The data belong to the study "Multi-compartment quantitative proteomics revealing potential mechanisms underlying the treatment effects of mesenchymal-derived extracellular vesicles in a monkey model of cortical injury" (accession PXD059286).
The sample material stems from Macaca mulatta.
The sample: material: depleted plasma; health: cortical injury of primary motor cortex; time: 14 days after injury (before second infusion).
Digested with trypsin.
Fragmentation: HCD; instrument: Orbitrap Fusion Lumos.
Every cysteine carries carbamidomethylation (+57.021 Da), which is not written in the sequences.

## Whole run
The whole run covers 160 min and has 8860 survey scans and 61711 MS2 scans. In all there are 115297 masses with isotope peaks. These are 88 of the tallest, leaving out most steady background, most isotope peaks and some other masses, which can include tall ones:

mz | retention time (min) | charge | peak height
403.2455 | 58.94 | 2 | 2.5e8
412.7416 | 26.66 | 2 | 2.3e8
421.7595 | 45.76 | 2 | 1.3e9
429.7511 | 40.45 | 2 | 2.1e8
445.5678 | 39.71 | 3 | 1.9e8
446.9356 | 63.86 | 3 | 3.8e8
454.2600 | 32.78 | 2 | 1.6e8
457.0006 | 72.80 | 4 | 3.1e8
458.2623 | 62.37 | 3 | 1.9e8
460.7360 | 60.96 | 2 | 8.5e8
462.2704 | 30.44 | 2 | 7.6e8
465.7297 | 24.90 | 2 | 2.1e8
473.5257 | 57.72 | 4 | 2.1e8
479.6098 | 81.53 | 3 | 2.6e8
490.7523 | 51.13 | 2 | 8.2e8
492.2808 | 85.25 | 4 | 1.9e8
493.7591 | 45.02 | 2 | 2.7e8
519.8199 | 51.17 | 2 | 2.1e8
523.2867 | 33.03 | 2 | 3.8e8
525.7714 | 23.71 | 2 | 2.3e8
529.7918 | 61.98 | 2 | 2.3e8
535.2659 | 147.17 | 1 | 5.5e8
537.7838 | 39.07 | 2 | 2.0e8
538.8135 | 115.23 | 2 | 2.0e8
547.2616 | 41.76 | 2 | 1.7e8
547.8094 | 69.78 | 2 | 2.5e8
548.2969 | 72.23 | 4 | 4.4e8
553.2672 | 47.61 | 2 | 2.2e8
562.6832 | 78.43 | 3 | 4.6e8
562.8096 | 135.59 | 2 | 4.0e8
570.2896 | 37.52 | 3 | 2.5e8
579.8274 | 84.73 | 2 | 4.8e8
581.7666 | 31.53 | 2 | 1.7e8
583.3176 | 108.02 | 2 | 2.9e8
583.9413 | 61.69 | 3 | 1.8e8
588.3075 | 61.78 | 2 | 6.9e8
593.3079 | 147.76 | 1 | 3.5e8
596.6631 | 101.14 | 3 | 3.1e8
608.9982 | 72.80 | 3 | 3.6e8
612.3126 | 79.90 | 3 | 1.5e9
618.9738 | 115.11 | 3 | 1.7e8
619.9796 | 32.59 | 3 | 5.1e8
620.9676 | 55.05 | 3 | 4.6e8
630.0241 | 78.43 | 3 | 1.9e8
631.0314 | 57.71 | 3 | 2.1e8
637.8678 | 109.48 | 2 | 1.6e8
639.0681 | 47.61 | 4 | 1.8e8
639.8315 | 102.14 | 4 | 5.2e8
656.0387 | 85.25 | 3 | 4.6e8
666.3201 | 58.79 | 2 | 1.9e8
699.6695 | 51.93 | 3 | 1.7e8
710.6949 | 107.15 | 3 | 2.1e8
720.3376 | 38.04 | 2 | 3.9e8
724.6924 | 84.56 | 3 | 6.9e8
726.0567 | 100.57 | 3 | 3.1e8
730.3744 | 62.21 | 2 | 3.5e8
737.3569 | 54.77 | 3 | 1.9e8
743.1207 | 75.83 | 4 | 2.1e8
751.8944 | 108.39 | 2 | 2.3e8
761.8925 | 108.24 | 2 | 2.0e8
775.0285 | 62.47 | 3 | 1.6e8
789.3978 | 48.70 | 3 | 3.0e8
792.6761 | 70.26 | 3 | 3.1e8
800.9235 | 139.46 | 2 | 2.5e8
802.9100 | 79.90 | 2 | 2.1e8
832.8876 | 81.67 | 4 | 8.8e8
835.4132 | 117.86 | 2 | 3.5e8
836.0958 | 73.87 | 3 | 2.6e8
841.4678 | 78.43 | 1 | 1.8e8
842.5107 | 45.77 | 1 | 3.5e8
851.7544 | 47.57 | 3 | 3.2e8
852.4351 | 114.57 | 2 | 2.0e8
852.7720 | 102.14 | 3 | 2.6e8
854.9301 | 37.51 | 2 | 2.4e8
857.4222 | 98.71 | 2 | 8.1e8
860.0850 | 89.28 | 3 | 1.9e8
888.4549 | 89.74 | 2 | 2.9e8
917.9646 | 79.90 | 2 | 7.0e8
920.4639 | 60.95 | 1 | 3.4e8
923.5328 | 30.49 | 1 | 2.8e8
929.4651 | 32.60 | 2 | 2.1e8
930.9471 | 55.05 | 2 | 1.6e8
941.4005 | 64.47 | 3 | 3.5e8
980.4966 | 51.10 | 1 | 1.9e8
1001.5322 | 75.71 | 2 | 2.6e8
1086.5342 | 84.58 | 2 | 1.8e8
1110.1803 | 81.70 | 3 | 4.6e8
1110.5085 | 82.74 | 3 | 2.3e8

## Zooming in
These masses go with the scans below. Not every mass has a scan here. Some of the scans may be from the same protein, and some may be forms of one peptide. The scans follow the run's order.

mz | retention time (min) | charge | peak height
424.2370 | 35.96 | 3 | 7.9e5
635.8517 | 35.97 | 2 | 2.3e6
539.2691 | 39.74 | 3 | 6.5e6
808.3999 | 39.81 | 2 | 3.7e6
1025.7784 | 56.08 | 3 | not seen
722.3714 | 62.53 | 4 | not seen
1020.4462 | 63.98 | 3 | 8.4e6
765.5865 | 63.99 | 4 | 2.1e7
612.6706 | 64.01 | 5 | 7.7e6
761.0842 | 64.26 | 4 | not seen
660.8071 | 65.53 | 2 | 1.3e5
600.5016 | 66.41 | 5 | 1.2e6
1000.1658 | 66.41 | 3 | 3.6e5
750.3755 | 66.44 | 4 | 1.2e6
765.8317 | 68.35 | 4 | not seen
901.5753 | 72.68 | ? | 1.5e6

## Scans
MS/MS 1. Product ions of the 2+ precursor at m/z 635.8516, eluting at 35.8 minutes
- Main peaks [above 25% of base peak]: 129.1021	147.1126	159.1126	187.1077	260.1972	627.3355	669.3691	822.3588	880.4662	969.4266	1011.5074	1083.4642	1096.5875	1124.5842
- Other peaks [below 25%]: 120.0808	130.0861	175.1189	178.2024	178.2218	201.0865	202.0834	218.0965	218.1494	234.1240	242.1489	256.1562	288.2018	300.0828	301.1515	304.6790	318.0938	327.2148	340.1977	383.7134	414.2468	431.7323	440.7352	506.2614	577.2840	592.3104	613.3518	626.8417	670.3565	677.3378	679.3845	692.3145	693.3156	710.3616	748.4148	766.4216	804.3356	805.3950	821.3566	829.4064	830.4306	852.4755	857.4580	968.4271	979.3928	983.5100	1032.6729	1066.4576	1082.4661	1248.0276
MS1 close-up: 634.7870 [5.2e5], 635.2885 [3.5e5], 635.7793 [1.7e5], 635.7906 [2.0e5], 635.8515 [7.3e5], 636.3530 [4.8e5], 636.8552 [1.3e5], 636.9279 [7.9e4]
Candidates, best first:
#1 RAVSPPASNMLK, 99%
Fragment assignments: y1-H2O at 129.1021, y1-NH3 at 130.0861, y1 at 147.1126, int(VS-CO) at 159.1126, int(VS) at 187.1077, int(SN) at 202.0834, y2 at 260.1972, b6++ at 304.6790, b3 at 327.2148, b7++ at 340.1977, b8++ at 383.7134, b4 at 414.2468, b9-H2O++ at 431.7323, b9++ at 440.7352, b10++ at 506.2614, y5 at 592.3104, p-H2O++ at 626.8417, p-NH3++ at 627.3355, b7 at 679.3845, b8-H2O at 748.4148, b8 at 766.4216, y8 at 857.4580, b9 at 880.4662, a10 at 983.5100, b10 at 1011.5074, y11-H2O at 1096.5875, b11 at 1124.5842

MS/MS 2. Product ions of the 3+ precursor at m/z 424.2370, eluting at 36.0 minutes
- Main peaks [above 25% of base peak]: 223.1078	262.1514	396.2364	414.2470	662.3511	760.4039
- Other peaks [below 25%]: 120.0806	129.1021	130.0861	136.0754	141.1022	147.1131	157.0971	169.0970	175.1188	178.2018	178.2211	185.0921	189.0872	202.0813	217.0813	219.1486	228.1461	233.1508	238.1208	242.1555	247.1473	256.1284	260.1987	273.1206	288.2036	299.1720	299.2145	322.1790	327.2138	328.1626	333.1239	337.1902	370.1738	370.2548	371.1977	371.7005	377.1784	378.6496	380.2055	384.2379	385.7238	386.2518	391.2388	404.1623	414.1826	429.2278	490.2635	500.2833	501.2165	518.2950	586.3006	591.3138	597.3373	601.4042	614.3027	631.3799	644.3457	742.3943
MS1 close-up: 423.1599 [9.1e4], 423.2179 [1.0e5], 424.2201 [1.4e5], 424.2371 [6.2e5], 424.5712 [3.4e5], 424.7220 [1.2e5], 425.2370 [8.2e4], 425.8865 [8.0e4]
Same neutral mass as scan 1, at another charge and at about the same time. The peaks in common include that scan's b3, b4, y1 and y2.
Candidates, best first:
#1 RAVSPPASNMLK, 99%
Fragment assignments: y1-H2O at 129.1021, y1-NH3 at 130.0861, int(PA-CO) at 141.1022, y1 at 147.1131, int(SP-CO) at 157.0971, int(PA) at 169.0970, int(SP) at 185.0921, int(SN) at 202.0813, b2 at 228.1461, int(PAS-H2O) at 238.1208, b5-H2O++ at 247.1473, int(PAS) at 256.1284, y2 at 260.1987, int(ASN) at 273.1206, b3 at 327.2138, int(SNM) at 333.1239, int(PASN) at 370.1738, y7-H2O++ at 371.7005, a4 at 386.2518, y3 at 391.2388, b4-H2O at 396.2364, int(ASNM) at 404.1623, b4 at 414.2470, y8++ at 429.2278, int(PASNM) at 501.2165, int(PASNML) at 614.3027, y7-H2O at 742.3943, y7 at 760.4039

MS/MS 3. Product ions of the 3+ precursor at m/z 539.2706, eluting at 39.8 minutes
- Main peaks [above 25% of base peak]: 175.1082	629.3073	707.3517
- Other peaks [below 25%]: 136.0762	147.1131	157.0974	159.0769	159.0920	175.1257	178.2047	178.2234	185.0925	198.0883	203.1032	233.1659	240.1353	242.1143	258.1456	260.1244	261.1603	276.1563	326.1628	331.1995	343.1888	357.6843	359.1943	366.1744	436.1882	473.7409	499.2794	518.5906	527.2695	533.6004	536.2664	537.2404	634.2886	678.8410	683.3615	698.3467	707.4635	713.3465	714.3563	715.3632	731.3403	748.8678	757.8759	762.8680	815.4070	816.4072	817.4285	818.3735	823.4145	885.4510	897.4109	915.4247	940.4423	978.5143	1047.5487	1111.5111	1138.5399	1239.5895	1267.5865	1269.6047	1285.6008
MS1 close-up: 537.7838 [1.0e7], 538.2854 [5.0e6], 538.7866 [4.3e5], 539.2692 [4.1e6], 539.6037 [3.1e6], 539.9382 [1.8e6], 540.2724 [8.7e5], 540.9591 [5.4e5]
Candidates, best first:
#1 TTGVWRPSPPTCEK, 99%
Fragment assignments: y1 at 147.1131, int(GV) at 157.0974, int(TG) at 159.0769, imm W at 159.0920, a2 at 175.1082, b2-H2O at 185.0925, b2 at 203.1032, b3-H2O at 242.1143, y2-H2O at 258.1456, b3 at 260.1244, y2 at 276.1563, a4 at 331.1995, int(WR) at 343.1888, b4 at 359.1943, y6++ at 366.1744, y3 at 436.1882, int(GVWR) at 499.2794, int(WRPS) at 527.2695, y9++ at 536.2664, y4 at 537.2404, y10++ at 629.3073, y5 at 634.2886, y11++ at 678.8410, b6-H2O at 683.3615, y12-H2O++ at 698.3467, y12++ at 707.3517, y6 at 731.3403, y13-H2O++ at 748.8678, y13++ at 757.8759, y7 at 818.3735, y8-H2O at 897.4109, y8 at 915.4247, y10-H2O at 1239.5895

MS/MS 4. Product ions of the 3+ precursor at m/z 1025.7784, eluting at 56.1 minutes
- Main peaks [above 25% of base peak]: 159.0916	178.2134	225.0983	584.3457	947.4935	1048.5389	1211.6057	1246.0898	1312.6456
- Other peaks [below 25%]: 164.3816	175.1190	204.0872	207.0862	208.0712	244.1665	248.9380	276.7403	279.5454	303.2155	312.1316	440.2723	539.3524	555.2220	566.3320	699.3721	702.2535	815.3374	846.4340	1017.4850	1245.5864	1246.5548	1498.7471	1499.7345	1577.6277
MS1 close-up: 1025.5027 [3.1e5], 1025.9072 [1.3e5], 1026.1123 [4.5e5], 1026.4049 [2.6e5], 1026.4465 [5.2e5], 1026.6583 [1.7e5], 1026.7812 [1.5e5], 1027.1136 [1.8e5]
Candidates, best first:
#1 SHSDQM(+15.99)LTCNSDGQWTYTTFCVHKR, 99%
Fragment assignments: imm W at 159.0916, y1 at 175.1190, b2-H2O at 207.0862, b2 at 225.0983, y2 at 303.2155, b3 at 312.1316, y3 at 440.2723, b5 at 555.2220, y5 at 699.3721, b6 at 702.2535, b7 at 815.3374, y6 at 846.4340, y7 at 947.4935, y8 at 1048.5389, y9 at 1211.6057, y10 at 1312.6456, y11 at 1498.7471

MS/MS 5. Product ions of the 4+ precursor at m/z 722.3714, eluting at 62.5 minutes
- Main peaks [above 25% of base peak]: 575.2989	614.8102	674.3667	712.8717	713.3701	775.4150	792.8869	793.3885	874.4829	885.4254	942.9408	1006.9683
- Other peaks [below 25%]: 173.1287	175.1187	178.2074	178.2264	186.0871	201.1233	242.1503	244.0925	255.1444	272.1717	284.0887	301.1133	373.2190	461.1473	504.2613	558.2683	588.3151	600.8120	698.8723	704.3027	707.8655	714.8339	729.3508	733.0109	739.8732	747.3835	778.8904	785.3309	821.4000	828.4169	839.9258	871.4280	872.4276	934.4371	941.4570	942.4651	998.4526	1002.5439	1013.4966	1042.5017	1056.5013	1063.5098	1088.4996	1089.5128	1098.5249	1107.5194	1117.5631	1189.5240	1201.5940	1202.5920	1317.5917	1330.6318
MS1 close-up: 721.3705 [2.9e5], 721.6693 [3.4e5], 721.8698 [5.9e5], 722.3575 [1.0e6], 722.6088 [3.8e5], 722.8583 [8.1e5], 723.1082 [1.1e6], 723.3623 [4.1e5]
Candidates, best first: none found

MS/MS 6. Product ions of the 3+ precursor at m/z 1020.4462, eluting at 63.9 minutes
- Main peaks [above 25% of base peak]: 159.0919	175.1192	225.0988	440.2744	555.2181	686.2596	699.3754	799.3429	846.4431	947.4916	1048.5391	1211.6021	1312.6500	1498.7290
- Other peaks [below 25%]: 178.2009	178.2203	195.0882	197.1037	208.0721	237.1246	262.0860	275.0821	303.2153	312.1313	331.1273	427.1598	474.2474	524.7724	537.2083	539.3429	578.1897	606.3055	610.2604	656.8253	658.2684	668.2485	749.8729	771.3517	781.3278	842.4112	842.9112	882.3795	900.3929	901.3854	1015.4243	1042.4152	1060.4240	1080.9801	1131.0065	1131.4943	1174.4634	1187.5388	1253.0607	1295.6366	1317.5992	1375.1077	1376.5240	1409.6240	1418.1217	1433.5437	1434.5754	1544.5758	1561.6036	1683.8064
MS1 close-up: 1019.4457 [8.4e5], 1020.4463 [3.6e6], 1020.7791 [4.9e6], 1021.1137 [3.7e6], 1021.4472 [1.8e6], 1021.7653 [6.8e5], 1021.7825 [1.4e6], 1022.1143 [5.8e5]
Against scan 4, the neutral mass is about 16.00 Da lighter. Shared peaks include scan 4's y3, y5, y6, y7, y8, y9, y10 and y11. Shifted by that mass: that scan's b6 to 686.2596, b7 to 799.3429.
Candidates, best first:
#1 SHSDQMLTCNSDGQWTYTTFCVHKR, 99%
Fragment assignments: imm W at 159.0919, y1 at 175.1192, a2 at 197.1037, b2 at 225.0988, int(TC) at 262.0860, int(CN) at 275.0821, y2 at 303.2153, b3 at 312.1313, int(SDQ) at 331.1273, b4 at 427.1598, y3 at 440.2744, y7++ at 474.2474, y8++ at 524.7724, b5-H2O at 537.2083, y4 at 539.3429, b5 at 555.2181, y9++ at 606.3055, y10++ at 656.8253, b6-H2O at 668.2485, b6 at 686.2596, y5 at 699.3754, y11++ at 749.8729, a7 at 771.3517, b7-H2O at 781.3278, b7 at 799.3429, y13++ at 842.4112, y13++ M+1 at 842.9112, y6 at 846.4431, b8-H2O at 882.3795, b8 at 900.3929, y7 at 947.4916, b9-H2O at 1042.4152, y8 at 1048.5391, b9 at 1060.4240, y18++ at 1131.0065, b10 at 1174.4634, y19++ at 1187.5388, y9 at 1211.6021, y20++ at 1253.0607, y10 at 1312.6500, b12 at 1376.5240, y23++ at 1418.1217, b13 at 1433.5437, y11 at 1498.7290, b14-NH3 at 1544.5758, b14 at 1561.6036, y13 at 1683.8064

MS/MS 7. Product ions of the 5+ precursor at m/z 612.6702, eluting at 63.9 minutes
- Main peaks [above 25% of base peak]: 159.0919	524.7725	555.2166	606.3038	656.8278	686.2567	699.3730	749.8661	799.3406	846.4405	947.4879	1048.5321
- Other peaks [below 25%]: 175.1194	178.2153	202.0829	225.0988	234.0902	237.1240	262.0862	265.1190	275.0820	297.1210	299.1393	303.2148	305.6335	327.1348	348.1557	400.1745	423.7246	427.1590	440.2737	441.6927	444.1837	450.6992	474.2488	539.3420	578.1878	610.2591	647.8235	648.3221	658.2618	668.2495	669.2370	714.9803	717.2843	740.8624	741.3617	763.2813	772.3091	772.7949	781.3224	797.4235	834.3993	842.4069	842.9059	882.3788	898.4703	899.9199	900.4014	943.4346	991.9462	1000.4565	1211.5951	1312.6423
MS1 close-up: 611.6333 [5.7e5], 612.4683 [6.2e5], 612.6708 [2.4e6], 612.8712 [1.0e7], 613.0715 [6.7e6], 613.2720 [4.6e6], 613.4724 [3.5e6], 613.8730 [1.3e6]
The same neutral mass as scan 6, at another charge and at about the same time. The peaks in common include scan 6's y8, y8++, y9, y9++, y10, y10++, y11++ and y13++.
Candidates, best first:
#1 SHSDQMLTCNSDGQWTYTTFCVHKR, 99%
Fragment assignments: imm W at 159.0919, y1 at 175.1194, int(NS) at 202.0829, b2 at 225.0988, int(TC-CO) at 234.0902, int(TY-CO) at 237.1240, int(TC) at 262.0862, int(TY) at 265.1190, int(CN) at 275.0820, y2 at 303.2148, b7++ at 400.1745, y6++ at 423.7246, b4 at 427.1590, y3 at 440.2737, b8-H2O++ at 441.6927, b8++ at 450.6992, y7++ at 474.2488, y8++ at 524.7725, y4 at 539.3420, b5 at 555.2166, y9++ at 606.3038, y10-H2O++ at 647.8235, y10-H2O++ M+1 at 648.3221, y10++ at 656.8278, a6 at 658.2618, b6-H2O at 668.2495, b6-NH3 at 669.2370, b6 at 686.2567, y5 at 699.3730, y11-H2O++ at 740.8624, y11-NH3++ at 741.3617, y11++ at 749.8661, b14-NH3++ at 772.7949, b7 at 799.3406, y13++ at 842.4069, y13++ M+1 at 842.9059, y6 at 846.4405, b8-H2O at 882.3788, y14++ at 899.9199, y15++ at 943.4346, y7 at 947.4879, y16-NH3++ at 991.9462, y16++ at 1000.4565, y8 at 1048.5321, y9 at 1211.5951, y10 at 1312.6423

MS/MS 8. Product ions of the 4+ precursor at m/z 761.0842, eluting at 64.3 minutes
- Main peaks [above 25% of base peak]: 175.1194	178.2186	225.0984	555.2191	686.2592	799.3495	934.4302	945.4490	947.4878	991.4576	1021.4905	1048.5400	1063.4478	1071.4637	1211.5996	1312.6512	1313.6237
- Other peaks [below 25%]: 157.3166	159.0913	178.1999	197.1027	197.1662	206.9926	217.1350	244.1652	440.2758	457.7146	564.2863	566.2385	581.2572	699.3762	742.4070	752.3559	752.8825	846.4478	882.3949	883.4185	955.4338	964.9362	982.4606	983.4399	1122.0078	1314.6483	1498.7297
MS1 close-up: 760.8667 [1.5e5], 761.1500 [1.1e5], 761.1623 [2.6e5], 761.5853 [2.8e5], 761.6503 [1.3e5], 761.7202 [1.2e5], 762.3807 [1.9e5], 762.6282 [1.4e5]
Compared with scan 7, this peptide measures about 18.01 Da lighter. Shared peaks include scan 7's y1, y3, y5, y6, y7, y8, y9 and y10. Moved by the same mass, divided by the ion's charge: scan 7's y15++ to 934.4302, y16++ to 991.4576.
Candidates, best first:
#1 SHSDQMLTCNSD(-18.01)GQWTYTTFCVHKR, 50%
#2 SHSDQMLTCNS(-18.01)DGQWTYTTFCVHKR, 35%
Fragment assignments, taking the likeliest candidate: imm W at 159.0913, y1 at 175.1194, a2 at 197.1027, b2 at 225.0984, y3 at 440.2758, b5 at 555.2191, b6 at 686.2592, y5 at 699.3762, b7 at 799.3495, y6 at 846.4478, b8-H2O at 882.3949, y15++ at 934.4302, y7 at 947.4878, y16-H2O++ at 982.4606, y16++ at 991.4576, y8 at 1048.5400, y17++ at 1071.4637, y18++ at 1122.0078, y9 at 1211.5996, y10 at 1312.6512, y11 at 1498.7297

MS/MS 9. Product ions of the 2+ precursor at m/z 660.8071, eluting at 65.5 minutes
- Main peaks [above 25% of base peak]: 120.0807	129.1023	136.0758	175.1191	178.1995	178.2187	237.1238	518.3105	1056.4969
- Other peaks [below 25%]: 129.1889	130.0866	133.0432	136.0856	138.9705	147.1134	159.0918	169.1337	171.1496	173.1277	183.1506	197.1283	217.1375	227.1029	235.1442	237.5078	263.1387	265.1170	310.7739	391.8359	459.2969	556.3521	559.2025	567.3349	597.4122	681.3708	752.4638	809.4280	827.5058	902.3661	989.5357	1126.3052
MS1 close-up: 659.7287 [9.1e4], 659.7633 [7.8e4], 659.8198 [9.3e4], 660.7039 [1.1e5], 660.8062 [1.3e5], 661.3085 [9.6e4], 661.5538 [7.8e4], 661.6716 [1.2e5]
Candidates, best first:
#1 TYSCQYPFVR, 99%
Fragment assignments: imm F at 120.0807, imm C(cam) at 133.0432, imm Y at 136.0758, y1 at 175.1191, a2 at 237.1238, b2 at 265.1170, y4 at 518.3105, y5 at 681.3708, y6 at 809.4280, y8 at 1056.4969

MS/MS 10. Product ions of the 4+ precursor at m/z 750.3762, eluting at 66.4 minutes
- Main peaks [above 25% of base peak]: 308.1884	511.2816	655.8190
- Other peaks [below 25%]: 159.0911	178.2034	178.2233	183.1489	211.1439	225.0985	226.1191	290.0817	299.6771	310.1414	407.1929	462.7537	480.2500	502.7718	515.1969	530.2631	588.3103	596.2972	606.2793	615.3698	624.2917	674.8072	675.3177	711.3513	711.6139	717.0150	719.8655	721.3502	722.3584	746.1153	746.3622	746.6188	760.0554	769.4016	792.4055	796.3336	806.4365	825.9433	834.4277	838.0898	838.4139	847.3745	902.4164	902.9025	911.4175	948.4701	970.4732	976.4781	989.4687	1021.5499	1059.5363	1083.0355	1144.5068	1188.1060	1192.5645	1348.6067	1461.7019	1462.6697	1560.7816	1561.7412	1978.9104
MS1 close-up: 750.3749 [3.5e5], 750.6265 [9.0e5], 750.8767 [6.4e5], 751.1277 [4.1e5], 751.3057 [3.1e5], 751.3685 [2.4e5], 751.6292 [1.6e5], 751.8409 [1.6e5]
Candidates, best first:
#1 GVGWSHPLPQCEIVKCEPPPDIRNGR, 90%
Fragment assignments: imm W at 159.0911, int(PL-CO) at 183.1489, int(PL) at 211.1439, int(SH) at 225.0985, int(PQ) at 226.1191, int(CE) at 290.0817, y5-NH3++ at 299.6771, y5++ at 308.1884, int(PPD) at 310.1414, int(PPPD) at 407.1929, y8++ at 462.7537, y12+++ at 480.2500, y9-NH3++ at 502.7718, y9++ at 511.2816, int(PQCE) at 515.1969, a6 at 596.2972, b6-H2O at 606.2793, y5 at 615.3698, b6 at 624.2917, y11++ at 655.8190, b12++ at 674.8072, y12-NH3++ at 711.3513, y12++ at 719.8655, b7 at 721.3502, y18+++ at 722.3584, p-NH3++++ at 746.1153, p-NH3++++ M+1 at 746.3622, p-NH3++++ M+2 at 746.6188, y19+++ at 760.0554, y13++ at 769.4016, y20+++ at 792.4055, a8 at 806.4365, y14++ at 825.9433, b8 at 834.4277, y21+++ at 838.0898, y16++ at 970.4732, b17++ at 989.4687, y9 at 1021.5499, b10 at 1059.5363, y18++ at 1083.0355, y20++ at 1188.1060, b21++ at 1192.5645, b12 at 1348.6067, b13 at 1461.7019, b14 at 1560.7816

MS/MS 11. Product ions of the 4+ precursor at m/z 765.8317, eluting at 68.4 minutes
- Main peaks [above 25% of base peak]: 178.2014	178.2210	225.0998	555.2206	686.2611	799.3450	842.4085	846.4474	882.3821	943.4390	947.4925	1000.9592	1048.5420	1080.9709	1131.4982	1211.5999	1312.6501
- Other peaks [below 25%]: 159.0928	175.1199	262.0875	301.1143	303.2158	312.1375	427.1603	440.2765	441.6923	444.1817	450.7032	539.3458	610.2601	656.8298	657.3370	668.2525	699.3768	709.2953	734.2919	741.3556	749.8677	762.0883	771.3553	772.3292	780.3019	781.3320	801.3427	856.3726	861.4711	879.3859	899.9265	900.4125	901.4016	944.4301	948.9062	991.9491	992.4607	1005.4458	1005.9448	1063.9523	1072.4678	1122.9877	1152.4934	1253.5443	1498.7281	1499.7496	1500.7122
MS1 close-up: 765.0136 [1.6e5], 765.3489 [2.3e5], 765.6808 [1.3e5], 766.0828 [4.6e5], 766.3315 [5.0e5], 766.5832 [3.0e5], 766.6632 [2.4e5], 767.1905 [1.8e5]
Against scan 6, this peptide measures about 0.98 Da heavier. The peaks in common include that scan's y7, y8, y9, y10, y10++, y11, y11++ and y13++. Moved by the same mass, divided by the ion's charge: that scan's y18++ to 1131.4982, y20++ to 1253.5443.
Candidates, best first:
#1 SHSDQMLTCN(+0.98)SDGQWTYTTFCVHKR, 99%
Fragment assignments: imm W at 159.0928, y1 at 175.1199, b2 at 225.0998, int(TC) at 262.0875, int(DGQ) at 301.1143, y2 at 303.2158, b3 at 312.1375, b4 at 427.1603, y3 at 440.2765, b8-H2O++ at 441.6923, b8++ at 450.7032, y4 at 539.3458, b5 at 555.2206, y10++ at 656.8298, y10++ M+1 at 657.3370, b6-H2O at 668.2525, b6 at 686.2611, y5 at 699.3768, y11-NH3++ at 741.3556, y11++ at 749.8677, a7 at 771.3553, b7-H2O at 781.3320, b7 at 799.3450, y13++ at 842.4085, y6 at 846.4474, b8-H2O at 882.3821, y14++ at 899.9265, y15++ at 943.4390, y7 at 947.4925, y16-H2O++ at 991.9491, y16++ at 1000.9592, y8 at 1048.5420, y17-NH3++ at 1072.4678, y17++ at 1080.9709, y18-NH3++ at 1122.9877, y18++ at 1131.4982, y9 at 1211.5999, y20++ at 1253.5443, y10 at 1312.6501, y11 at 1498.7281

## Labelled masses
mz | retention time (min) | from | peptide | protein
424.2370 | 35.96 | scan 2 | RAVSPPASNMLK | CRISP3
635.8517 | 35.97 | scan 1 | RAVSPPASNMLK | CRISP3
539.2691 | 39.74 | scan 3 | TTGVWRPSPPTCEK | C4b-binding protein alpha chain (G7MEQ0)
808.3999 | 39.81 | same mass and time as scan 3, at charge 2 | TTGVWRPSPPTCEK | C4b-binding protein alpha chain (G7MEQ0)
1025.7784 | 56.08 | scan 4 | SHSDQM(+15.99)LTCNSDGQWTYTTFCVHKR | C4b-binding protein alpha chain (G7MEQ0)
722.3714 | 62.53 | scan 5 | unknown | -
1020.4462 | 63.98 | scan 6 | SHSDQMLTCNSDGQWTYTTFCVHKR | C4b-binding protein alpha chain (G7MEQ0)
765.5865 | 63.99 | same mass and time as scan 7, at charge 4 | SHSDQMLTCNSDGQWTYTTFCVHKR | C4b-binding protein alpha chain (G7MEQ0)
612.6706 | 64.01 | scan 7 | SHSDQMLTCNSDGQWTYTTFCVHKR | C4b-binding protein alpha chain (G7MEQ0)
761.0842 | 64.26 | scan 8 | SHSDQMLTCNSD(-18.01)GQWTYTTFCVHKR (site uncertain) | C4b-binding protein alpha chain (G7MEQ0)
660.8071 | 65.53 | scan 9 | TYSCQYPFVR | CRISP3
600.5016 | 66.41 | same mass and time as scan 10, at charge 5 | GVGWSHPLPQCEIVKCEPPPDIRNGR | C4b-binding protein alpha chain (G7MEQ0)
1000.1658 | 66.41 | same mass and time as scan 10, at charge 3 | GVGWSHPLPQCEIVKCEPPPDIRNGR | C4b-binding protein alpha chain (G7MEQ0)
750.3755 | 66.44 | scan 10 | GVGWSHPLPQCEIVKCEPPPDIRNGR | C4b-binding protein alpha chain (G7MEQ0)
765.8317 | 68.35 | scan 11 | SHSDQMLTCN(+0.98)SDGQWTYTTFCVHKR | C4b-binding protein alpha chain (G7MEQ0)
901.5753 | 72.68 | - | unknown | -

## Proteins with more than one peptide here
- Scans 1, 2 and 9: 2 peptides of Cysteine rich secretory protein 3 (CRISP3, F7FY55). These scans cover residues 101-112 and 272-281 of its 295 residues.
- Scans 3, 4, 6, 7, 8, 10 and 11: 3 peptides of C4b-binding protein alpha chain (EGK_01711, G7MEQ0). These scans cover residues 161-185, 233-258 and 296-309 of its 670 residues.